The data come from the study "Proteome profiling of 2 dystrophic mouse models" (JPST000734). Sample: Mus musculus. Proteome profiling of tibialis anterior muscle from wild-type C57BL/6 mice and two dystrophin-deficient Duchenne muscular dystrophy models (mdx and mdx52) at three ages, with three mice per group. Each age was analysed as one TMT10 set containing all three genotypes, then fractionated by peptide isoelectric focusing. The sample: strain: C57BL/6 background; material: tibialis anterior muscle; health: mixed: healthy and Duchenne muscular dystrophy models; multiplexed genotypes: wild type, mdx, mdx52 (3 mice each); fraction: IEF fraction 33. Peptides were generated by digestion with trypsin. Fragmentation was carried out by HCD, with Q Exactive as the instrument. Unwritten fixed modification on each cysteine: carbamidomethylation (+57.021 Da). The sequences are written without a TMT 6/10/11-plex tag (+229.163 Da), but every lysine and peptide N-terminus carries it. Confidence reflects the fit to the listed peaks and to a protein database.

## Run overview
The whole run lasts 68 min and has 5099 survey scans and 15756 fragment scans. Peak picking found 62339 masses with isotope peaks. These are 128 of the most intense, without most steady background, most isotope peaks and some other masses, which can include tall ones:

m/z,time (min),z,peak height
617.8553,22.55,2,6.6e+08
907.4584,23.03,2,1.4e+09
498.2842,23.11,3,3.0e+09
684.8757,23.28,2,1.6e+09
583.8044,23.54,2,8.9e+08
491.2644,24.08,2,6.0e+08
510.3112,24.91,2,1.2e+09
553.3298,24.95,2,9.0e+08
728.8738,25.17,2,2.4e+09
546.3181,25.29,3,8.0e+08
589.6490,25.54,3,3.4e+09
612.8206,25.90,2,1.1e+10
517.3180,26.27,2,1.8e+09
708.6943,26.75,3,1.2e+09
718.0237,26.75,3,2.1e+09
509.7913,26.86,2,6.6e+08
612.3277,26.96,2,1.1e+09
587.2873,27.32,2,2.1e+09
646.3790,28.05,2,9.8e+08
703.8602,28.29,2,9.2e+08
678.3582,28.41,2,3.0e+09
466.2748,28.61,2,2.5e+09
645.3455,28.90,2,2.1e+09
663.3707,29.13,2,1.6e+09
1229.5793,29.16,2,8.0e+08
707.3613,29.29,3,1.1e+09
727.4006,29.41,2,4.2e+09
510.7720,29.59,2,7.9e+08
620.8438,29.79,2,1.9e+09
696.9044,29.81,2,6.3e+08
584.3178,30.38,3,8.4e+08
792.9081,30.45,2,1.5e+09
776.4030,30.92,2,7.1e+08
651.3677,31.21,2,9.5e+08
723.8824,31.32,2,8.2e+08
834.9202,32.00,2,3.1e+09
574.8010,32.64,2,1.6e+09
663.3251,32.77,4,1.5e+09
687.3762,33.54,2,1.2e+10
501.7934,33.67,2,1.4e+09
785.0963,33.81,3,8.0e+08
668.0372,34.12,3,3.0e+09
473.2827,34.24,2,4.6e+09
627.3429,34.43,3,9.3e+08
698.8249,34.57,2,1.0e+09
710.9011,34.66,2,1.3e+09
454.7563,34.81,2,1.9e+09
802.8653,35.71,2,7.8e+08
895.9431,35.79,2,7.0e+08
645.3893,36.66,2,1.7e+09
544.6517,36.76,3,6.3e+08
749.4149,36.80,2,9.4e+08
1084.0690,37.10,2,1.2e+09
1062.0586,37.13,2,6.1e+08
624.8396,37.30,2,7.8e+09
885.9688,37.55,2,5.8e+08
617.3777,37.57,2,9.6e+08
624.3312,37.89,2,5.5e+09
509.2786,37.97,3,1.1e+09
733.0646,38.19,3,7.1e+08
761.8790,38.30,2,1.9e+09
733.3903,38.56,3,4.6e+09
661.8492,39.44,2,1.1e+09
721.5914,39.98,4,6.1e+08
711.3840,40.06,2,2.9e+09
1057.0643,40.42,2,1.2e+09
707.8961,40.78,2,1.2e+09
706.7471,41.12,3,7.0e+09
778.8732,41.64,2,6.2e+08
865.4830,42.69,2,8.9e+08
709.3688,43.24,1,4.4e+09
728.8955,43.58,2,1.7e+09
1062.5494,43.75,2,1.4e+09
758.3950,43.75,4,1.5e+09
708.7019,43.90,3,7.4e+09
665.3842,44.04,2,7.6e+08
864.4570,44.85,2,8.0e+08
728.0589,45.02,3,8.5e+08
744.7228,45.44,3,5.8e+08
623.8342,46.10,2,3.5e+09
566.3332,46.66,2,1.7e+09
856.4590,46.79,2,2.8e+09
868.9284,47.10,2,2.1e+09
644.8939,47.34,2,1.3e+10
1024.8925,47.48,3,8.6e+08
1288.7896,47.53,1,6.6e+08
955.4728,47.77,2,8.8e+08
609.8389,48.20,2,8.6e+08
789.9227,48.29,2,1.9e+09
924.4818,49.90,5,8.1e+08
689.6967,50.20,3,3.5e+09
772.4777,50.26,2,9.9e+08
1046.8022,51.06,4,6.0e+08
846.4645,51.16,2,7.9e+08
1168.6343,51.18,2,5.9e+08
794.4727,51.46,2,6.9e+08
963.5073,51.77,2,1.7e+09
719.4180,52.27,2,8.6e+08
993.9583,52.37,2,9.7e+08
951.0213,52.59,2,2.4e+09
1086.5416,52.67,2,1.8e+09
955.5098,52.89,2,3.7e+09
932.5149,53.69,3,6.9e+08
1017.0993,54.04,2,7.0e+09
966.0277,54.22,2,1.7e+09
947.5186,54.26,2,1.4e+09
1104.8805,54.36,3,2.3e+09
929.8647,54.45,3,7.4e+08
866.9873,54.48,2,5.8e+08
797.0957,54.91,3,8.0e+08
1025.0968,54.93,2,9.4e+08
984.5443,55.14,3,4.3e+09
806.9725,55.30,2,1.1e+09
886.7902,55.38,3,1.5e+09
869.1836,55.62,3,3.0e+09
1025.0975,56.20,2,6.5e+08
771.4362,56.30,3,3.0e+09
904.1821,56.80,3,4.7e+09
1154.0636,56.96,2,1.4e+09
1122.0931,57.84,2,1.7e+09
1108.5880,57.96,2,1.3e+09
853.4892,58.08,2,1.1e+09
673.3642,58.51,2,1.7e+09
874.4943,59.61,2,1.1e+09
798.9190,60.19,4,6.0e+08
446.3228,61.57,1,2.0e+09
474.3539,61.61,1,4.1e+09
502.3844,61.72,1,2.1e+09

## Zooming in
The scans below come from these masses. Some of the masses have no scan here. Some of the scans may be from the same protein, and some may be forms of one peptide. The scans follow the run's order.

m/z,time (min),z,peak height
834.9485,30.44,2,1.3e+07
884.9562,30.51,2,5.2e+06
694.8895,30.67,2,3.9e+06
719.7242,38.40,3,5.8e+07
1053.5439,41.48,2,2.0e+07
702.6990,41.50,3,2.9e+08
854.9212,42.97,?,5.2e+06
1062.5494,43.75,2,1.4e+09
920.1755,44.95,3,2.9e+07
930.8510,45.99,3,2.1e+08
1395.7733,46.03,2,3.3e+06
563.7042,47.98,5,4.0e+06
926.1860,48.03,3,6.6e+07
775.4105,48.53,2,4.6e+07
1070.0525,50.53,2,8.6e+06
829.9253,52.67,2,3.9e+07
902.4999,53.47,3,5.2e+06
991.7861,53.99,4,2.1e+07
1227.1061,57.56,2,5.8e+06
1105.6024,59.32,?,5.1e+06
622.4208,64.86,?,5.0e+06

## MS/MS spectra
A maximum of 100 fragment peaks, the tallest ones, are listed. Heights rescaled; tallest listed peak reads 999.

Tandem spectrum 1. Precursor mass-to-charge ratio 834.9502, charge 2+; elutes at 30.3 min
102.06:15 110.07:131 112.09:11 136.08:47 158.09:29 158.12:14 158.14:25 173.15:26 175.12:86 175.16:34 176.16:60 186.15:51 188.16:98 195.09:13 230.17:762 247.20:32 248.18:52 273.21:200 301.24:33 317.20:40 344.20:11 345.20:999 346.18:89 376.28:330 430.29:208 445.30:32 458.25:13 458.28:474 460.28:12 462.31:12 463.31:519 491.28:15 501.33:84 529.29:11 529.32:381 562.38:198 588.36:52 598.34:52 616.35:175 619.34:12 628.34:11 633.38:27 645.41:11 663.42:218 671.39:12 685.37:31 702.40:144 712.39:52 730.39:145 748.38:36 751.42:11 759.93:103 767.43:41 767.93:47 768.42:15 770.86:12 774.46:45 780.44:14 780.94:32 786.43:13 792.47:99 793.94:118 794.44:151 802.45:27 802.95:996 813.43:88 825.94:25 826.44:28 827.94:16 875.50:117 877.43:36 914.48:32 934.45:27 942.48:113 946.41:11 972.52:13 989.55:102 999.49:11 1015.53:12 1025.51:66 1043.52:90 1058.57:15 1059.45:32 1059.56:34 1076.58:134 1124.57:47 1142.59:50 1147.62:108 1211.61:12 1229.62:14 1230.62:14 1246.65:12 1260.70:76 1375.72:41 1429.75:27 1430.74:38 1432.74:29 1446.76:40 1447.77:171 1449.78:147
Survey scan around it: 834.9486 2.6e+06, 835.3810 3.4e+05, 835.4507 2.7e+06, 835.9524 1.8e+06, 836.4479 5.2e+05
Peaks accounted for: 102.06 = Imm-E, 230.17 = whole tag, 317.20 = a1, 345.20 = b1, 376.28 = y1, 430.29 = a2, 445.30 = y2-18, 458.28 = b2, 463.31 = y2, 501.33 = a3, 529.32 = b3, 562.38 = y3, 588.36 = a4, 598.34 = b4-18, 616.35 = b4, 645.41 = y4-18, 663.42 = y4, 702.40 = a5, 712.39 = b5-18, 730.39 = b5, 774.46 = y5-18, 792.47 = y5, 802.95 = precursor-64^2, 813.43 = b6-64, 825.94 = precursor-18^2, 826.44 = precursor-17^2, 875.50 = y6-64, 877.43 = b6, 942.48 = b7-64, 989.55 = y7-64, 1043.52 = b8-64, 1076.58 = y8-64, 1142.59 = b9-64, 1147.62 = y9-64, 1211.61 = y9, 1229.62 = b10-64, 1230.62 = b10-64 M+1, 1260.70 = y10-64
Best hit: DLASNM(ox)ETVSK
How sure: 99%

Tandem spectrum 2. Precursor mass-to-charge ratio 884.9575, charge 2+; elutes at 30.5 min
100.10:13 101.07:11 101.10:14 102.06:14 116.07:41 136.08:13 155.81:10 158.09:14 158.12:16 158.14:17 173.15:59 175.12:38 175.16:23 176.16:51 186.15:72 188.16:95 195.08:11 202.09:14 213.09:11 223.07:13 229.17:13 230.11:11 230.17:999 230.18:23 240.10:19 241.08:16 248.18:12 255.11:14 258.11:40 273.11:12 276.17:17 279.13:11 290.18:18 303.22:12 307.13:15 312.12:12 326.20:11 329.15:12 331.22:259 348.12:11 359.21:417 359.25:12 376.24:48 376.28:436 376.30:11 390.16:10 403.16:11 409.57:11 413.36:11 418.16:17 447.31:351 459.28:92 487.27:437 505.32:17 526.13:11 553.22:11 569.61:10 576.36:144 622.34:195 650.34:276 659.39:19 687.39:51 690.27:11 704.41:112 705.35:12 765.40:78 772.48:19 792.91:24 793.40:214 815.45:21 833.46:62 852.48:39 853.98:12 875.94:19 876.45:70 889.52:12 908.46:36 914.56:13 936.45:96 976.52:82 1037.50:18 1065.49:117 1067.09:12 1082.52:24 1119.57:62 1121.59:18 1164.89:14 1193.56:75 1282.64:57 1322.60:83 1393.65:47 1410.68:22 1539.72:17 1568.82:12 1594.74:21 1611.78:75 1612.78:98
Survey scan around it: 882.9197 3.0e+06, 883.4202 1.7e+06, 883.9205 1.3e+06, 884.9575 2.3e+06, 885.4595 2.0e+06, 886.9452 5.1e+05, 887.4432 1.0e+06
Peaks accounted for: 101.07 = Imm-Q, 102.06 = Imm-E, 136.08 = Imm-Y, 230.11 = int. EQ-28, 230.17 = whole tag, 240.10 = int. EQ-18, 258.11 = int. EQ, 273.11 = int. E(me)E, 279.13 = int. YE(me)-28, 307.13 = int. YE(me), 329.15 = int. QEA, 331.22 = a1, 359.21 = b1, 359.25 = y1-17, 376.28 = y1, 447.31 = y2, 459.28 = a2, 487.27 = b2, 576.36 = y3, 622.34 = a3, 650.34 = b3, 687.39 = y4-17, 704.41 = y4, 765.40 = a4, 793.40 = b4, 815.45 = y5-18, 833.46 = y5, 875.94 = precursor-18^2, 876.45 = precursor-17^2, 908.46 = a5, 936.45 = b5, 976.52 = y6, 1037.50 = a6, 1065.49 = b6, 1119.57 = y7, 1193.56 = b7, 1282.64 = y8, 1322.60 = b8, 1393.65 = b9
Best hit: EQYE(me)E(me)EQEAK
How sure: 90%

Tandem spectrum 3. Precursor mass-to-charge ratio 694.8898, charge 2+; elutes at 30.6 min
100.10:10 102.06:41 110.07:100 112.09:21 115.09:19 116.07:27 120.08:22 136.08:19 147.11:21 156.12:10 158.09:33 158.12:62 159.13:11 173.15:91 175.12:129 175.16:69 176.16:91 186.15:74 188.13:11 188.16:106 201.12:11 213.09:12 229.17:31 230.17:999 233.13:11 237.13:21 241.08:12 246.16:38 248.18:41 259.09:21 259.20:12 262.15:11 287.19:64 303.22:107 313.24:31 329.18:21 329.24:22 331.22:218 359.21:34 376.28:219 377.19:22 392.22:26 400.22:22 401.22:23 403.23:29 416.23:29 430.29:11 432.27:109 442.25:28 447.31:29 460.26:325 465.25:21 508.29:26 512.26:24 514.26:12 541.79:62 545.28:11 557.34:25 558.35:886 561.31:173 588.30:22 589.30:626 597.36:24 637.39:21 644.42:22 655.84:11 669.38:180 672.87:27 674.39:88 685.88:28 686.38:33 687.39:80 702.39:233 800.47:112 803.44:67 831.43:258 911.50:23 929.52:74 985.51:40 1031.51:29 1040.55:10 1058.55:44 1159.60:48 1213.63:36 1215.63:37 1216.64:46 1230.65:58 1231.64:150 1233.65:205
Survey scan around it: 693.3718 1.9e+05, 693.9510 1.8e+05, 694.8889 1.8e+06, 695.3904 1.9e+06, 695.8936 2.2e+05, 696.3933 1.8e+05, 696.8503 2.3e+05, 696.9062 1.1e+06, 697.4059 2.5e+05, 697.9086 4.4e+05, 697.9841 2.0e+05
Peaks accounted for: 102.06 = Imm-E, 213.09 = int. EE(-h2o)-28, 230.17 = whole tag, 241.08 = int. EE(-h2o), 259.09 = int. EE, 303.22 = a1, 331.22 = b1, 376.28 = y1, 430.29 = y2-17, 432.27 = a2, 442.25 = b2-18, 447.31 = y2, 460.26 = b2, 558.35 = y3, 561.31 = a3, 589.30 = b3, 669.38 = y4-18, 674.39 = a4, 685.88 = precursor-18^2, 686.38 = precursor-18^2 M+1, 687.39 = y4, 702.39 = b4, 800.47 = y5, 803.44 = a5, 831.43 = b5, 911.50 = y6-18, 929.52 = y6, 1040.55 = y7-18, 1058.55 = y7
Best hit: TEELEE(-h2o)AK
How sure: 90%

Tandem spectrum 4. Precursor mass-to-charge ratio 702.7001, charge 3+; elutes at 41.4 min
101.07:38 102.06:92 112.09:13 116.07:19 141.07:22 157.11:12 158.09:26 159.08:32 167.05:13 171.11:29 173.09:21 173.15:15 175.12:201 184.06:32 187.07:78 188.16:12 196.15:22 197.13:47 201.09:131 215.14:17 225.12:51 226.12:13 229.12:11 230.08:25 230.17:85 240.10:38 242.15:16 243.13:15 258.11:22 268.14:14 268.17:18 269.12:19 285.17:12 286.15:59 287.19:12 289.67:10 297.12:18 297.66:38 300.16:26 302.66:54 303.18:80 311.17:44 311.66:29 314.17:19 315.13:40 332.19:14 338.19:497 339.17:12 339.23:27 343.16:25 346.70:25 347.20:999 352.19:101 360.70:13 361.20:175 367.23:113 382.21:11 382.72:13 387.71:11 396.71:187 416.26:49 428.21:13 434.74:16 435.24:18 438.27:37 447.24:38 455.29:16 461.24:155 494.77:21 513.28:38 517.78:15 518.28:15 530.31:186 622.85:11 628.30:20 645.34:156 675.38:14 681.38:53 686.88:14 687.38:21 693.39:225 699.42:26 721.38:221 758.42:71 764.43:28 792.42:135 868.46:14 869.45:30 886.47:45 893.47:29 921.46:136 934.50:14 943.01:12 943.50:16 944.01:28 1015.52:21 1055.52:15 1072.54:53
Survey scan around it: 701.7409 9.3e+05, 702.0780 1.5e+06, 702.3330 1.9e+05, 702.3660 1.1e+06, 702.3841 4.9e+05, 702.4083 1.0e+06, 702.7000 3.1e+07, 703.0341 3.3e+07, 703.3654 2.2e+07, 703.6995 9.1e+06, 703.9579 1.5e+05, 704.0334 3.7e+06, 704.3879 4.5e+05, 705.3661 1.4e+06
Peaks accounted for: 101.07 = Imm-Q, 102.06 = Imm-E, 112.09 = Imm-R-17, 157.11 = y1-18, 158.09 = y1-17, 159.08 = int. GE-28, 171.11 = int. VA, 173.09 = int. AE-28, 175.12 = y1, 187.07 = int. GE, 201.09 = int. AE, 215.14 = int. EL-28, 225.12 = int. EL-18, 229.12 = int. ID, 230.08 = int. DN, 230.17 = whole tag, 240.10 = int. EQ-18, 242.15 = int. QI, 243.13 = int. EL, 258.11 = int. EQ, 285.17 = y2-18, 286.15 = y2-17, 297.12 = int. GEQ-18, 300.16 = int. VAE, 302.66 = b4-18^2, 303.18 = y2, 311.66 = b4^2, 314.17 = int. AEL, 315.13 = int. GEQ, 339.23 = a1, 343.16 = int. IDN, 352.19 = b5-18^2, 361.20 = b5^2, 367.23 = b1, 387.71 = b6-18^2, 396.71 = b6^2, 416.26 = y3, 428.21 = int. LGEQ, 434.74 = y7-18^2, 438.27 = b2, 461.24 = b7^2, 513.28 = y4-17, 517.78 = b8^2, 518.28 = b8^2 M+1, 530.31 = y4, 628.30 = y5-17, 645.34 = y5, 693.39 = a5, 721.38 = b5, 758.42 = y6, 764.43 = a6, 792.42 = b6, 868.46 = y7-18, 869.45 = y7-17, 886.47 = y7, 893.47 = a7, 921.46 = b7, 1015.52 = y8, 1055.52 = y9-17, 1072.54 = y9
Best hit: HAD(-h2o)SVAELGEQIDNLQR
How sure: 80%
Not ruled out: HADS(-h2o)VAELGEQIDNLQR, 10%

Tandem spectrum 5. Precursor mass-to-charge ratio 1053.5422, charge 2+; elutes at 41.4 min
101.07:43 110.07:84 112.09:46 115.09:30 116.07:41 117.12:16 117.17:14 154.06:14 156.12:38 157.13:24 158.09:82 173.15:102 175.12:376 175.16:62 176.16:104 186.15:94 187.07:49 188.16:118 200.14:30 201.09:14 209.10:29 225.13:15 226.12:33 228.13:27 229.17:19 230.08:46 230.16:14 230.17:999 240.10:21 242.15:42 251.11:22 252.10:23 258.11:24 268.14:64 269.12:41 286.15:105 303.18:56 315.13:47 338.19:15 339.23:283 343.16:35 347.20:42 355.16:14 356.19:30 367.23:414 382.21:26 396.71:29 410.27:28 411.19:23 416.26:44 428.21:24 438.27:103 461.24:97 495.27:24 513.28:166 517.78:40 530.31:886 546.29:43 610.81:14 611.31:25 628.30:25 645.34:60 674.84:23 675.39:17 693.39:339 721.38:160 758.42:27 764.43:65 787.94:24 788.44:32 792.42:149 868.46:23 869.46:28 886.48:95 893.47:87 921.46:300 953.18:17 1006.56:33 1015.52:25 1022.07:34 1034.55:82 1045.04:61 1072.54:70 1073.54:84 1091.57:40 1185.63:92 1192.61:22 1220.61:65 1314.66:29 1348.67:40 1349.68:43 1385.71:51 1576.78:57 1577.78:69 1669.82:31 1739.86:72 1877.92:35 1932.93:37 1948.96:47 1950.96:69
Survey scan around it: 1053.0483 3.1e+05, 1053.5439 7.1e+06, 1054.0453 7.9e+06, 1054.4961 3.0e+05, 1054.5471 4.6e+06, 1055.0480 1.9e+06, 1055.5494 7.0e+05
Peaks accounted for: 101.07 = Imm-Q, 110.07 = Imm-H, 112.09 = Imm-R-17, 158.09 = y1-17, 175.12 = y1, 187.07 = int. GE, 200.14 = int. NL-28, 201.09 = int. AE, 228.13 = int. NL, 230.08 = int. DN, 230.17 = whole tag, 240.10 = int. EQ-18, 242.15 = int. QI, 258.11 = int. EQ, 286.15 = y2-17, 303.18 = y2, 315.13 = int. GEQ, 339.23 = a1, 343.16 = int. IDN, 355.16 = int. AD(-h2o)SV, 356.19 = int. NLQ, 367.23 = b1, 410.27 = a2, 416.26 = y3, 428.21 = int. LGEQ, 438.27 = b2, 513.28 = y4-17, 517.78 = b8^2, 530.31 = y4, 546.29 = b9^2, 610.81 = b10^2, 628.30 = y5-17, 645.34 = y5, 674.84 = b11^2, 693.39 = a5, 721.38 = b5, 758.42 = y6, 764.43 = a6, 792.42 = b6, 868.46 = y7-18, 886.48 = y7, 893.47 = a7, 921.46 = b7, 1006.56 = a8, 1015.52 = y8, 1034.55 = b8, 1045.04 = precursor-17^2, 1072.54 = y9, 1073.54 = y9 M+1, 1091.57 = b9, 1185.63 = y10, 1192.61 = a10, 1220.61 = b10, 1314.66 = y11, 1348.67 = b11, 1349.68 = b11 M+1, 1385.71 = y12, 1576.78 = b13, 1577.78 = b13 M+1, 1739.86 = y16
Best hit: HAD(-h2o)SVAELGEQIDNLQR
How sure: 75%
Not ruled out: HADS(-h2o)VAELGEQIDNLQR, 10%

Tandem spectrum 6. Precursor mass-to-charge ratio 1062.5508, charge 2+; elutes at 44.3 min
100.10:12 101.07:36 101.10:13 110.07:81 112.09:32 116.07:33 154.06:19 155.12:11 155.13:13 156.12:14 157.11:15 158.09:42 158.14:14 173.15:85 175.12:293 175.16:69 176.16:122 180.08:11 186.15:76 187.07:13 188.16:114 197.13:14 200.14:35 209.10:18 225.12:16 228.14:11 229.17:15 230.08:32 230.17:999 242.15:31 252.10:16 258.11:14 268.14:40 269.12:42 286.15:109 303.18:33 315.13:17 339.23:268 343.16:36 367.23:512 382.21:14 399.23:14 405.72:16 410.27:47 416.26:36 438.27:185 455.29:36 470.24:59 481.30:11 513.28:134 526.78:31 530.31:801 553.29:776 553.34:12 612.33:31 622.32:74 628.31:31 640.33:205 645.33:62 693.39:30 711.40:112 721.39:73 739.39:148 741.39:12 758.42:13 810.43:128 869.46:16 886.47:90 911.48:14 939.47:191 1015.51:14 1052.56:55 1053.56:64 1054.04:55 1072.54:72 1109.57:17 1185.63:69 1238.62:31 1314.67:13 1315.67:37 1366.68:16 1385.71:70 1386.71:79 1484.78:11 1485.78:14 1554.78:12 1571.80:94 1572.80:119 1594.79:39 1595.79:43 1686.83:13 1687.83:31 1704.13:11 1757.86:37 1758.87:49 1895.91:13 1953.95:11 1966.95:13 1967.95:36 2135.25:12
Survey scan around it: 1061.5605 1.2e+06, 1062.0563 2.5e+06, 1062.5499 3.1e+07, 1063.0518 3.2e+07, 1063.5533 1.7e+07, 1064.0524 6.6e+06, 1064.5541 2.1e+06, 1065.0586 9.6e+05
Peaks accounted for: 101.07 = Imm-Q, 110.07 = Imm-H, 112.09 = Imm-R-17, 157.11 = y1-18, 158.09 = y1-17, 175.12 = y1, 187.07 = int. AD, 200.14 = int. NL-28, 228.14 = int. NL, 230.08 = int. DN, 230.17 = whole tag, 242.15 = int. QI, 258.11 = int. EQ, 286.15 = y2-17, 303.18 = y2, 315.13 = int. GEQ, 339.23 = a1, 343.16 = int. IDN, 367.23 = b1, 399.23 = y3-17, 410.27 = a2, 416.26 = y3, 438.27 = b2, 513.28 = y4-17, 526.78 = b8^2, 530.31 = y4, 553.29 = b3, 612.33 = a4, 622.32 = b4-18, 628.31 = y5-17, 640.33 = b4, 645.33 = y5, 711.40 = a5, 721.39 = b5-18, 739.39 = b5, 741.39 = y6-17, 758.42 = y6, 810.43 = b6, 869.46 = y7-17, 886.47 = y7, 911.48 = a7, 939.47 = b7, 1015.51 = y8, 1052.56 = b8, 1053.56 = precursor-18^2, 1054.04 = precursor-17^2, 1072.54 = y9, 1109.57 = b9, 1185.63 = y10, 1238.62 = b10, 1314.67 = y11, 1366.68 = b11, 1385.71 = y12, 1386.71 = y12 M+1, 1484.78 = y13, 1485.78 = y13 M+1, 1554.78 = y14-17, 1571.80 = y14, 1572.80 = y14 M+1, 1594.79 = b13, 1595.79 = b13 M+1, 1686.83 = y15, 1757.86 = y16, 1758.87 = y16 M+1
Best hit: HADSVAELGEQIDNLQR
How sure: 99%

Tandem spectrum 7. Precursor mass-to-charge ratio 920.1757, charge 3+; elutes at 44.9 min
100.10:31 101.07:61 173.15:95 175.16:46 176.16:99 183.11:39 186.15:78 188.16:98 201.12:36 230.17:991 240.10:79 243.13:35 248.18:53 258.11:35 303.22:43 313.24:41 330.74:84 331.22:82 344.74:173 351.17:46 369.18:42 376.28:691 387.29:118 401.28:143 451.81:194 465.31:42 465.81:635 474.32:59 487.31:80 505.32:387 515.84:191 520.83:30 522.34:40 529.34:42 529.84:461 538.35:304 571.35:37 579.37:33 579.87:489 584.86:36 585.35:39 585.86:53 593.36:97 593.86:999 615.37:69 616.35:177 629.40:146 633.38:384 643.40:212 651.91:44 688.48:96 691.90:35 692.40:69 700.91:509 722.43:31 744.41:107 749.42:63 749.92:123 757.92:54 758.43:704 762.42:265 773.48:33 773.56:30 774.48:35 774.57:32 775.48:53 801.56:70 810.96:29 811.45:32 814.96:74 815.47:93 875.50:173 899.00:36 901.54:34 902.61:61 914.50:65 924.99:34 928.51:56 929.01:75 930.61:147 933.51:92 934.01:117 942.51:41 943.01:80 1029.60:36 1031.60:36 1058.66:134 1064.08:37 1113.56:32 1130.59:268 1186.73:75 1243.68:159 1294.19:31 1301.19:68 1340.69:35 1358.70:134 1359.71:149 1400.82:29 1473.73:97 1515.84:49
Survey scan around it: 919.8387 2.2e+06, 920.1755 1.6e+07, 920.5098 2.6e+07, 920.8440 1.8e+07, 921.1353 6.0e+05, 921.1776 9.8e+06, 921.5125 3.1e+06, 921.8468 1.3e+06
Peaks accounted for: 101.07 = Imm-Q, 183.11 = int. SL-18, 201.12 = int. SL, 230.17 = whole tag, 240.10 = int. EQ-18, 243.13 = int. LE, 258.11 = int. EQ, 303.22 = a1, 331.22 = b1, 344.74 = b2^2, 369.18 = int. LE(-h2o)GS, 376.28 = y1, 401.28 = b3^2, 465.81 = b4^2, 487.31 = y2-18, 505.32 = y2, 520.83 = b5-18^2, 529.84 = b5^2, 584.86 = b6-18^2, 585.35 = b6-17^2, 585.86 = b6-17^2 M+1, 593.86 = b6^2, 615.37 = y3-18, 616.35 = y3-17, 633.38 = y3, 643.40 = b7^2, 688.48 = b2, 691.90 = b8-18^2, 692.40 = b8-17^2, 700.91 = b8^2, 744.41 = y4-18, 749.42 = b9-18^2, 749.92 = b9-17^2, 758.43 = b9^2, 762.42 = y4, 773.56 = a3, 801.56 = b3, 814.96 = b10^2, 815.47 = b10^2 M+1, 875.50 = y5, 899.00 = b12^2, 902.61 = a4, 914.50 = precursor-17^3, 930.61 = b4, 933.51 = b13-18^2, 934.01 = b13-18^2 M+1, 942.51 = b13^2, 943.01 = b13^2 M+1, 1058.66 = b5, 1113.56 = y8-17, 1130.59 = y8, 1186.73 = b6, 1243.68 = y9, 1340.69 = y10-18, 1358.70 = y10, 1359.71 = y10 M+1, 1400.82 = b8, 1473.73 = y11, 1515.84 = b9
Best hit: TKLEQQVDDLE(-h2o)GSLEQEK
How sure: 65%
Not ruled out: TKLEQQVDDLEGS(-h2o)LEQEK, 20%

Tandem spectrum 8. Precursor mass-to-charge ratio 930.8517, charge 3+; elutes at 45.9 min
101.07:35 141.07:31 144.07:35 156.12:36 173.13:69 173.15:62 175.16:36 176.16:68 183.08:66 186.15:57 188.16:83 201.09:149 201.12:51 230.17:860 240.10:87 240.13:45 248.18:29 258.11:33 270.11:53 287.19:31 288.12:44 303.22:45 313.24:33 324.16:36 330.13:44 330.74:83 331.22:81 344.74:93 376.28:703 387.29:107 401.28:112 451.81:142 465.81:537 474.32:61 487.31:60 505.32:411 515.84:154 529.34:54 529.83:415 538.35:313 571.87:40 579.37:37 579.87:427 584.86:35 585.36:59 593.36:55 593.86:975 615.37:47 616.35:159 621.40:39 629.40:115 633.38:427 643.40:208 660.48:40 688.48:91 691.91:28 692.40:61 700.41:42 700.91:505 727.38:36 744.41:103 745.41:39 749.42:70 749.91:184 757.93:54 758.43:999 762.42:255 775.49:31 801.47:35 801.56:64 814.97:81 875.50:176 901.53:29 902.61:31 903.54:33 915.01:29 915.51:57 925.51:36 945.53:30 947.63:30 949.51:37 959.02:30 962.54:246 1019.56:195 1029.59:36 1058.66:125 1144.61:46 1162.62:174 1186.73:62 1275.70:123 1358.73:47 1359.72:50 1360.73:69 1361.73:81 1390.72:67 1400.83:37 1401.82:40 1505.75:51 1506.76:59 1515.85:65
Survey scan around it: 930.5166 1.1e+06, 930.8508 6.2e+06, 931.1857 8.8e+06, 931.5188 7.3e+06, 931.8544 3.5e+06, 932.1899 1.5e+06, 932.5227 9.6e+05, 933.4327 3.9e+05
Peaks accounted for: 101.07 = Imm-Q, 173.13 = int. SL-28, 183.08 = int. E(me)G-18, 201.09 = int. E(me)G, 201.12 = int. SL, 230.17 = whole tag, 240.10 = int. EQ-18, 258.11 = int. EQ, 270.11 = int. E(me)GS-18, 288.12 = int. E(me)GS, 303.22 = a1, 330.13 = int. VDD, 331.22 = b1, 344.74 = b2^2, 376.28 = y1, 401.28 = b3^2, 465.81 = b4^2, 487.31 = y2-18, 505.32 = y2, 529.83 = b5^2, 584.86 = b6-18^2, 585.36 = b6-17^2, 593.86 = b6^2, 615.37 = y3-18, 616.35 = y3-17, 633.38 = y3, 643.40 = b7^2, 660.48 = a2, 688.48 = b2, 691.91 = b8-18^2, 692.40 = b8-17^2, 700.91 = b8^2, 744.41 = y4-18, 749.42 = b9-18^2, 749.91 = b9-17^2, 758.43 = b9^2, 762.42 = y4, 801.56 = b3, 814.97 = b10^2, 875.50 = y5, 915.01 = b12^2, 915.51 = b12^2 M+1, 949.51 = b13-18^2, 962.54 = y6, 1019.56 = y7, 1058.66 = b5, 1144.61 = y8-18, 1162.62 = y8, 1186.73 = b6, 1275.70 = y9, 1390.72 = y10, 1400.83 = b8, 1401.82 = b8 M+1, 1505.75 = y11, 1506.76 = y11 M+1, 1515.85 = b9
Best hit: TKLEQQVDDLE(me)GSLEQEK
How sure: 90%

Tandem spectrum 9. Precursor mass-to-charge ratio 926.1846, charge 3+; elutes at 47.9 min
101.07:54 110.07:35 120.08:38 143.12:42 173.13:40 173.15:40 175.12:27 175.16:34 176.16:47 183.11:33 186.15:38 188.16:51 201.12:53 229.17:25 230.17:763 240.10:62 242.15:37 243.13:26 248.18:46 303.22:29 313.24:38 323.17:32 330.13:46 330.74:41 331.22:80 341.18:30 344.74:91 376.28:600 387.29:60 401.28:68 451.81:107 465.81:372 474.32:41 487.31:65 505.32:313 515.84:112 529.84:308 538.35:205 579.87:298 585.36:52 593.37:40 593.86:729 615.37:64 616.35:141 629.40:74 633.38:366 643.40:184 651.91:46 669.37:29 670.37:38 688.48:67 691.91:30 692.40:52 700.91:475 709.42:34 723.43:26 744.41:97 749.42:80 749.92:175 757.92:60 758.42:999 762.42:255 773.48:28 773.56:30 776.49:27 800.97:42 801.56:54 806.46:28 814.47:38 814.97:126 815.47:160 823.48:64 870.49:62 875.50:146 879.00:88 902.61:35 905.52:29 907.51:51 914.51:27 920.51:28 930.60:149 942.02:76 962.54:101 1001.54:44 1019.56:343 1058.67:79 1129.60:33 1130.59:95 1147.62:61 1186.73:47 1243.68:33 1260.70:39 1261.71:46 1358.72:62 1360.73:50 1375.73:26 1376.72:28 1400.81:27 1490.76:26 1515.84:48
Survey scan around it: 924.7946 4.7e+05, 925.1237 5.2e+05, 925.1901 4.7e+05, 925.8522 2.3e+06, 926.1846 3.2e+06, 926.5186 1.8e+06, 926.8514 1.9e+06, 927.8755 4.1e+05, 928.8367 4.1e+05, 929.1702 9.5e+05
Compared with scan 8, the neutral mass is about 14.00 Da lighter. Shared peaks include that scan's b10^2, y1, y2, y3, y4, y5, y6 and y7. Shifted by that mass: scan 8's y10 to 1376.72.
Peaks accounted for: 101.07 = Imm-Q, 173.13 = int. SL-28, 183.11 = int. SL-18, 201.12 = int. SL, 230.17 = whole tag, 243.13 = int. LE, 303.22 = a1, 330.13 = int. VDD, 331.22 = b1, 344.74 = b2^2, 376.28 = y1, 401.28 = b3^2, 465.81 = b4^2, 487.31 = y2-18, 505.32 = y2, 529.84 = b5^2, 585.36 = b6-17^2, 593.86 = b6^2, 615.37 = y3-18, 616.35 = y3-17, 633.38 = y3, 643.40 = b7^2, 688.48 = b2, 691.91 = b8-18^2, 692.40 = b8-17^2, 700.91 = b8^2, 744.41 = y4-18, 749.42 = b9-18^2, 749.92 = b9-17^2, 758.42 = b9^2, 762.42 = y4, 773.56 = a3, 801.56 = b3, 806.46 = b10-17^2, 814.97 = b10^2, 815.47 = b10^2 M+1, 870.49 = b11-18^2, 875.50 = y5, 902.61 = a4, 920.51 = precursor-17^3, 930.60 = b4, 962.54 = y6, 1001.54 = y7-18, 1019.56 = y7, 1058.67 = b5, 1130.59 = y8-18, 1186.73 = b6, 1243.68 = y9-18, 1376.72 = y10, 1400.81 = b8, 1515.84 = b9
Best hit: TKLEQQVDDLEGSLEQEK
How sure: 90%

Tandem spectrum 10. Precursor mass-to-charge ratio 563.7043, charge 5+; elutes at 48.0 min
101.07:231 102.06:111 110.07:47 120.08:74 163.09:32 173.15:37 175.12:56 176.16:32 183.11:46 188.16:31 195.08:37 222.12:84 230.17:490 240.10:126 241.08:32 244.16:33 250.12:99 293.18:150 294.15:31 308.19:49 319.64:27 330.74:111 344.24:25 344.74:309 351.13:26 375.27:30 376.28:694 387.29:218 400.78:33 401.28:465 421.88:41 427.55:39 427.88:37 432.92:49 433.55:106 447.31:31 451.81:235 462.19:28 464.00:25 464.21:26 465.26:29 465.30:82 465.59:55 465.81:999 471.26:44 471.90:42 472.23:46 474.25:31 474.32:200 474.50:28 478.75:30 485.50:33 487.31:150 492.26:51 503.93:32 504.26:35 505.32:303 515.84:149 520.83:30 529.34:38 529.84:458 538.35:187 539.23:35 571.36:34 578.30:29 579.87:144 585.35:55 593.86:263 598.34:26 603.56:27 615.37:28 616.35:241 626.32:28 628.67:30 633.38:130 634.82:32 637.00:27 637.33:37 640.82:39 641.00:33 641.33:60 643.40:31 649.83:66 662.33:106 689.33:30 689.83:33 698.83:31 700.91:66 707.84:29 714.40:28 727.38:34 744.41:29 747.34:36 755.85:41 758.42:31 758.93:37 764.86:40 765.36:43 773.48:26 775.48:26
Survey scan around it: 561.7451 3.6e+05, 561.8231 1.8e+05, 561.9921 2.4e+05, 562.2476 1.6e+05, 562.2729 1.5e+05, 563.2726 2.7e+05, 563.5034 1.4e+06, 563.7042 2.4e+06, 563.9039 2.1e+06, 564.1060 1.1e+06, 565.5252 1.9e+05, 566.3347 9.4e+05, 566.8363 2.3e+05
Relative to scan 9, this peptide measures about 37.95 Da heavier. Recurring here: scan 9's b5^2, b6^2, b7^2, b8^2, b9^2, y1, y2 and y3.
Peaks accounted for: 101.07 = Imm-Q, 102.06 = Imm-E, 230.17 = whole tag, 244.16 = y2-18^2, 308.19 = y3-18^2, 344.74 = b2^2, 376.28 = y1, 401.28 = b3^2, 465.81 = b4^2, 487.31 = y2-18, 505.32 = y2, 520.83 = b5-18^2, 529.84 = b5^2, 585.35 = b6-17^2, 593.86 = b6^2, 615.37 = y3-18, 616.35 = y3-17, 633.38 = y3, 643.40 = b7^2, 698.83 = y10-18^2, 700.91 = b8^2, 707.84 = y10^2, 744.41 = y4-18, 758.42 = b9^2, 758.93 = b9^2 M+1, 765.36 = y11^2
Best hit: TKLEQQVDDLEGSLEQEK + a potassium ion in place of a proton (+37.956 Da) (site open)
How sure: 90%

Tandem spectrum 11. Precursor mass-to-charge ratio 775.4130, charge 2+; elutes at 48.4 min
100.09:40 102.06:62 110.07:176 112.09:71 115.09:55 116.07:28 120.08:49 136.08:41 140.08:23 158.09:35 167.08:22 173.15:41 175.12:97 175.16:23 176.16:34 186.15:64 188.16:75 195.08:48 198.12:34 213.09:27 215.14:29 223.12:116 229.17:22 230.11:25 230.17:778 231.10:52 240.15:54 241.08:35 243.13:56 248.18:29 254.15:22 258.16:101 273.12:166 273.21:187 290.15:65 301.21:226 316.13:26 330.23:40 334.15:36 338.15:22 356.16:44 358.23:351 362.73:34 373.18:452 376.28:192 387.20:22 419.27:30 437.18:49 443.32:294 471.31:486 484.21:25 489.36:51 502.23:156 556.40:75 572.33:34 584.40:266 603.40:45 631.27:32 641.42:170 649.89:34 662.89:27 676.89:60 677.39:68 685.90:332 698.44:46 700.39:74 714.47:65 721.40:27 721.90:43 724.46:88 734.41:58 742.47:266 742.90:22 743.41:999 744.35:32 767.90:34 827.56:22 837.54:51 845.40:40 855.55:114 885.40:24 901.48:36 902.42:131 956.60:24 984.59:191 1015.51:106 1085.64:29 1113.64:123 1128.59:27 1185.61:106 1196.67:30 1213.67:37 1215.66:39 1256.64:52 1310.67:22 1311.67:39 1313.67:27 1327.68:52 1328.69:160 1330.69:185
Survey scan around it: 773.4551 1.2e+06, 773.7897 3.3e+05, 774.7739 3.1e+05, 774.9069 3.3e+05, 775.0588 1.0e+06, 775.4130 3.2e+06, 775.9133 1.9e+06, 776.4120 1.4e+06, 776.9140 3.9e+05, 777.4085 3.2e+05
Peaks accounted for: 102.06 = Imm-E, 112.09 = Imm-R-17, 230.17 = whole tag, 273.12 = y2-17, 273.21 = a1, 290.15 = y2, 301.21 = b1, 330.23 = a2, 358.23 = b2, 373.18 = y3-64, 437.18 = y3, 443.32 = a3, 471.31 = b3, 502.23 = y4-64, 556.40 = a4, 584.40 = b4, 631.27 = y5-64, 641.42 = b5, 714.47 = a6, 724.46 = b6-18, 742.47 = b6, 743.41 = precursor-64^2, 744.35 = y6-64, 827.56 = a7, 837.54 = b7-18, 845.40 = y7-64, 855.55 = b7, 902.42 = y8-64, 956.60 = a8, 984.59 = b8, 1015.51 = y9-64, 1085.64 = a9, 1113.64 = b9, 1128.59 = y10-64, 1185.61 = y11-64, 1196.67 = b10-64
Best hit: AGLLGTLEEM(ox)RD
How sure: 99%

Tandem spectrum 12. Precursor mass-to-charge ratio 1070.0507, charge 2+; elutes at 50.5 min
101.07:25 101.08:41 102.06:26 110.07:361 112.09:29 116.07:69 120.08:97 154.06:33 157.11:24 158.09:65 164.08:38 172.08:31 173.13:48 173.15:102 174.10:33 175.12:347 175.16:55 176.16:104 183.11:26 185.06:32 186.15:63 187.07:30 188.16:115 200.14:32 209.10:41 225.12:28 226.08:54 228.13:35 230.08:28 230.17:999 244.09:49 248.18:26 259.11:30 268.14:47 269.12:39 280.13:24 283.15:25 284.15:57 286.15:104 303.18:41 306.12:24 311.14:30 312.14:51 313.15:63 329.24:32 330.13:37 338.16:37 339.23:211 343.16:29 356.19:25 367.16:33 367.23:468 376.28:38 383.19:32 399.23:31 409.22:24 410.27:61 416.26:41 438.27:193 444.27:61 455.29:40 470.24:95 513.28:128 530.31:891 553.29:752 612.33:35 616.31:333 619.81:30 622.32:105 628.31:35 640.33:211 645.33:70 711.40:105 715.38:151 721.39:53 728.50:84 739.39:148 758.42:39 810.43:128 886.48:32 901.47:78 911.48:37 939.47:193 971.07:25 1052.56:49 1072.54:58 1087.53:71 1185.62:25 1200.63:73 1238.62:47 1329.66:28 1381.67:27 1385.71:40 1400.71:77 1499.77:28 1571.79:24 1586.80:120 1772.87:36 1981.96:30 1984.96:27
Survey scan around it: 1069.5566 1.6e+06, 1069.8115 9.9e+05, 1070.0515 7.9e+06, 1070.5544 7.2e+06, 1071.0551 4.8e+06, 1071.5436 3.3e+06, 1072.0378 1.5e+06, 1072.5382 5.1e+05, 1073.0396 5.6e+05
Peaks accounted for: no ion series assigned
Best hit: no confident match

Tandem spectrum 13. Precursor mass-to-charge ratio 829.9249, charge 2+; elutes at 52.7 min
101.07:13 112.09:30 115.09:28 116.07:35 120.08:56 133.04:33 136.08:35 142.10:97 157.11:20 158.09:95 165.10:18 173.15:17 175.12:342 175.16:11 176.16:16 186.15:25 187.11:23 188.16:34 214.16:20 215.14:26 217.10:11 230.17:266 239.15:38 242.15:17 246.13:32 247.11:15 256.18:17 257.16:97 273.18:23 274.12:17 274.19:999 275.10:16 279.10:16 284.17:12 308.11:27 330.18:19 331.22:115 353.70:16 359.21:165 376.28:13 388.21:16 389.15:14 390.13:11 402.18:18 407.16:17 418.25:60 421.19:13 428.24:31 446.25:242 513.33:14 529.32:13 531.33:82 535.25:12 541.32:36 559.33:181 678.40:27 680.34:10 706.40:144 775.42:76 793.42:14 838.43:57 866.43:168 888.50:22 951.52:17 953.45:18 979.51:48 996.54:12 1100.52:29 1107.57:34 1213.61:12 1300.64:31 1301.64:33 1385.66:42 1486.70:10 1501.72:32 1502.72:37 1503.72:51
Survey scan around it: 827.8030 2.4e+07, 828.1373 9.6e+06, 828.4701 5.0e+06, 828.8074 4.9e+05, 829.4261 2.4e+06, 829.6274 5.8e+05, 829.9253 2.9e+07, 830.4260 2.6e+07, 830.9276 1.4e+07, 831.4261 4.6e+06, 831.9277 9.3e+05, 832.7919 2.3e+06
Peaks accounted for: 101.07 = Imm-Q, 112.09 = Imm-R-17, 120.08 = Imm-F, 133.04 = Imm-C(cam), 136.08 = Imm-Y, 157.11 = y1-18, 158.09 = y1-17, 175.12 = y1, 214.16 = int. IQ-28, 230.17 = whole tag, 242.15 = int. IQ, 246.13 = int. CI-28, 256.18 = y2-18, 257.16 = y2-17, 274.12 = int. CI, 274.19 = y2, 279.10 = int. YN(deam), 308.11 = int. FC, 331.22 = a1, 359.21 = b1, 402.18 = int. CIQ, 407.16 = int. QYN(deam), 418.25 = a2, 421.19 = int. IFC, 428.24 = b2-18, 446.25 = b2, 531.33 = a3, 535.25 = y4-17, 541.32 = b3-18, 559.33 = b3, 678.40 = a4, 680.34 = y5, 706.40 = b4, 793.42 = y6, 838.43 = a5, 866.43 = b5, 951.52 = a6, 953.45 = y7, 979.51 = b6, 1100.52 = y8, 1107.57 = b7, 1213.61 = y9, 1300.64 = y10, 1301.64 = y10 M+1, 1385.66 = b9
Best hit: ESIFCIQYN(deam)VR
How sure: 99%

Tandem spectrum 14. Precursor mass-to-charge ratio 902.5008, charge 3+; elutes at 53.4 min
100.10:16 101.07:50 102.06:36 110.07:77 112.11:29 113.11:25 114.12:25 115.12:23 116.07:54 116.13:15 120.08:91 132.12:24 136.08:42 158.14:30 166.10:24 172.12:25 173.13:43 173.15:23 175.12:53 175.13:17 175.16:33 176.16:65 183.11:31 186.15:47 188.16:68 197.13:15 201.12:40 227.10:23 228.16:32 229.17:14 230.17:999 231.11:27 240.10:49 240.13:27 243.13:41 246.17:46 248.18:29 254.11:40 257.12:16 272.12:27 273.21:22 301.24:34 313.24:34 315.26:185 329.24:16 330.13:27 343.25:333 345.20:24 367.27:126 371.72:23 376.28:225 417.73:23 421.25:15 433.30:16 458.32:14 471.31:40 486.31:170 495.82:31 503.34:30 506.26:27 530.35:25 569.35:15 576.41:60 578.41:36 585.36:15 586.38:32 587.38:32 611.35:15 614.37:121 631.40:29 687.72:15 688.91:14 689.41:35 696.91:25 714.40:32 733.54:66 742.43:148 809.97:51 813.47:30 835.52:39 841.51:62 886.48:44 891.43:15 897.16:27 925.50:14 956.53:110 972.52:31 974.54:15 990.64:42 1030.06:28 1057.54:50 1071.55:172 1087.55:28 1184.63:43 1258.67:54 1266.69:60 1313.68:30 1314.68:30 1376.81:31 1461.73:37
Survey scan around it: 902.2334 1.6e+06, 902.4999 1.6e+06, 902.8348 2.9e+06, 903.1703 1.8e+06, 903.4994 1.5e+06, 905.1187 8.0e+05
Peaks accounted for: no ion series assigned
Best hit: no peptide assigned

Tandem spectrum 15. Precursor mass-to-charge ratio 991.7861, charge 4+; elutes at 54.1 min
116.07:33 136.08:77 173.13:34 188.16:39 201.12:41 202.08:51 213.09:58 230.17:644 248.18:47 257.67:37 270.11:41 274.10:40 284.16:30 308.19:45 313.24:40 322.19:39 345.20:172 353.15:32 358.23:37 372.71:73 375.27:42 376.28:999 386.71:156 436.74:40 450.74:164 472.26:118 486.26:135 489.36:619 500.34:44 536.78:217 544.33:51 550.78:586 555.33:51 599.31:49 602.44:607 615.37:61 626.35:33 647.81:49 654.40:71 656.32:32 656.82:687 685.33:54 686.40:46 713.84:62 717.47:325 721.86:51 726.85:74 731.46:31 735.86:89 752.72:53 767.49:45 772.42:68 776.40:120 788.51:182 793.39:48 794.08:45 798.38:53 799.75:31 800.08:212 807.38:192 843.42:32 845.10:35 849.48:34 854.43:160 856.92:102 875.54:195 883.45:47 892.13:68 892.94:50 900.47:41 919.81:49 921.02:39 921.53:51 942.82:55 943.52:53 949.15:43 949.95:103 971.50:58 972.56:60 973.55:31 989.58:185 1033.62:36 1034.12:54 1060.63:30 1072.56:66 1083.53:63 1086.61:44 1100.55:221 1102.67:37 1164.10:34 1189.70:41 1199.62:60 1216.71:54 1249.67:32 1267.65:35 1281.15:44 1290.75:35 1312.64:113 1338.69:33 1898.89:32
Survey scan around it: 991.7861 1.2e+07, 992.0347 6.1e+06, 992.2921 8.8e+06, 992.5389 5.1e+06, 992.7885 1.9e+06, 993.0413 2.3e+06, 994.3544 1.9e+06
Peaks accounted for: 136.08 = Imm-Y, 173.13 = int. SL-28, 201.12 = int. SL, 202.08 = int. NS, 213.09 = int. PD, 230.17 = whole tag, 257.67 = b2^2, 270.11 = int. PDG, 274.10 = int. DGT, 322.19 = b3^2, 358.23 = b1, 376.28 = y1, 386.71 = b4^2, 450.74 = b5^2, 486.26 = b6^2, 489.36 = y2, 500.34 = int. KAA, 544.33 = int. ADK, 550.78 = b7^2, 599.31 = b8^2, 602.44 = y3, 615.37 = int. ADKA, 626.35 = b3-17, 647.81 = b9-18^2, 656.82 = b9^2, 685.33 = b10^2, 717.47 = y4, 726.85 = b11-18^2, 735.86 = b11^2, 752.72 = b16^3, 772.42 = b4, 776.40 = b17^3, 788.51 = y5, 798.38 = b12-18^2, 800.08 = b18^3, 807.38 = b12^2, 854.43 = b19^3, 856.92 = b13^2, 875.54 = y6, 883.45 = b5-17, 892.13 = b20^3, 900.47 = b5, 949.95 = b15^2, 972.56 = y7-17, 989.58 = y7, 1033.62 = y15^2, 1034.12 = y15^2 M+1, 1072.56 = a7, 1083.53 = b7-17, 1100.55 = b7, 1102.67 = y8, 1164.10 = b17^2, 1189.70 = y9, 1199.62 = b18^2, 1281.15 = b19^2, 1290.75 = y10, 1312.64 = b9, 1898.89 = b15
Best hit: QREEQAEPDGTE(me)VADKAAYLTSLNSADLLK
How sure: 90%

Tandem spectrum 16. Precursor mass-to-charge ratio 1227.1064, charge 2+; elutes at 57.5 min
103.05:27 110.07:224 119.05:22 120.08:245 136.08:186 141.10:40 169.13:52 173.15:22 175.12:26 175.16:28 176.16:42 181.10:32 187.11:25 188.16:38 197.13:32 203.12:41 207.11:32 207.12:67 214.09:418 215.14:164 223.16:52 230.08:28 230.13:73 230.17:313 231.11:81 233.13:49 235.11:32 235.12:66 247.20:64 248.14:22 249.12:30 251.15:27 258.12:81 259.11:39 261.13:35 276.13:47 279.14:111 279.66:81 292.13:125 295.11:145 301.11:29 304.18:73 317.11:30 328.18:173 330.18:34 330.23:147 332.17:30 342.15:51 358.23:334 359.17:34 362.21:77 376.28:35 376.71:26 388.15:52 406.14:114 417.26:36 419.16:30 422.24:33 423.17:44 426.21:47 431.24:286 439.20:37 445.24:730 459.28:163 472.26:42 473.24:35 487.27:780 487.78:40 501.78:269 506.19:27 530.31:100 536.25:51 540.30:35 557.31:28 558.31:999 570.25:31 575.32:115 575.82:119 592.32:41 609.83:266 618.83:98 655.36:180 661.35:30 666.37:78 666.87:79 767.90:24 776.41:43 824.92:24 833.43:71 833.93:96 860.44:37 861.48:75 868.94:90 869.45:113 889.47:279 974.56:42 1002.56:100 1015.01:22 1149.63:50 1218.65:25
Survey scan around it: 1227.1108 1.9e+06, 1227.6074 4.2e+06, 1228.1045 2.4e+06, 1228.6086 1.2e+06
Peaks accounted for: 110.07 = Imm-H, 120.08 = Imm-F, 136.08 = Imm-Y, 207.11 = int. FS-28, 207.12 = int. PH-28, 215.14 = y2-64, 223.16 = int. HI-28, 230.08 = int. DN, 230.17 = whole tag, 235.11 = int. FS, 235.12 = int. PH, 248.14 = int. QF-28, 251.15 = int. HI, 261.13 = y2-18, 276.13 = int. QF, 279.14 = y2, 292.13 = int. YQ, 295.11 = int. FM(ox), 301.11 = int. DNA, 317.11 = int. SDN, 330.23 = a1, 332.17 = int. PPH, 358.23 = b1, 362.21 = y3-64, 388.15 = int. SDNA, 423.17 = int. QFM(ox), 426.21 = y3, 439.20 = int. YQF, 459.28 = a2, 487.27 = b2, 530.31 = a3, 536.25 = y4-18, 540.30 = b3-18, 558.31 = b3, 592.32 = int. PPHIF, 609.83 = b9-18^2, 618.83 = b9^2, 655.36 = b4, 666.37 = b10-18^2, 666.87 = b10-18^2 M+1, 776.41 = b12^2, 824.92 = b13-17^2, 833.43 = b13^2, 833.93 = b13^2 M+1, 860.44 = b14-17^2, 861.48 = a6, 868.94 = b14^2, 869.45 = b14^2 M+1, 889.47 = b6, 974.56 = a7, 1002.56 = b7, 1149.63 = b8, 1218.65 = b9-18
Best hit: QEAPPHIFSISDNAYQFM(ox)L
How sure: 99%

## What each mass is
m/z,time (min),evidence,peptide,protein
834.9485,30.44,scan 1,DLASNM(ox)ETVSK,Myh4
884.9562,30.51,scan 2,EQYE(me)E(me)EQEAK,Myh4 (or a close relative)
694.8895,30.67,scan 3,TEELEE(-h2o)AK,Myh4 (or a close relative)
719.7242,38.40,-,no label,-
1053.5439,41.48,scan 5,HAD(-h2o)SVAELGEQIDNLQR (site uncertain),Myh4 (or a close relative)
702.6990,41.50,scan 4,HAD(-h2o)SVAELGEQIDNLQR (site uncertain),Myh4 (or a close relative)
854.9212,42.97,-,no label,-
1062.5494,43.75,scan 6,HADSVAELGEQIDNLQR,Myh4 (or a close relative)
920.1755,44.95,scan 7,TKLEQQVDDLE(-h2o)GSLEQEK (site uncertain),Myh4 (or a close relative)
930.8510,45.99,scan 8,TKLEQQVDDLE(me)GSLEQEK,Myh4 (or a close relative)
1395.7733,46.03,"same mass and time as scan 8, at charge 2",TKLEQQVDDLE(me)GSLEQEK,Myh4 (or a close relative)
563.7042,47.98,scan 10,"TKLEQQVDDLEGSLEQEK plus a potassium ion in place of a proton (+37.956 Da), site not determined",Myh4 (or a close relative)
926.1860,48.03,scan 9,TKLEQQVDDLEGSLEQEK,Myh4 (or a close relative)
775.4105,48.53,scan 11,AGLLGTLEEM(ox)RD,Myh4 (or a close relative)
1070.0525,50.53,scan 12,no label,-
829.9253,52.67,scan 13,ESIFCIQYN(deam)VR,Myh4 (or a close relative)
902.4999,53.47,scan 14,no label,-
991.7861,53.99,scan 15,QREEQAEPDGTE(me)VADKAAYLTSLNSADLLK,Myh4
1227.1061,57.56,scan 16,QEAPPHIFSISDNAYQFM(ox)L,Myh4 (or a close relative)
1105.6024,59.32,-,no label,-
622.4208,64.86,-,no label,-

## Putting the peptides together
- Scans 1, 2, 3, 4, 5, 6, 7, 8, 9, 10, 11, 13, 15 and 16: 9 peptides of Myosin-4 (Myh4, Q5SX39). These scans cover residues 149-167, 371-400, 771-782, 813-823, 1029-1046, 1200-1216, 1234-1244, 1349-1358 and 1387-1394 of its 1939 residues. 7 of the peptides could also come from a close relative.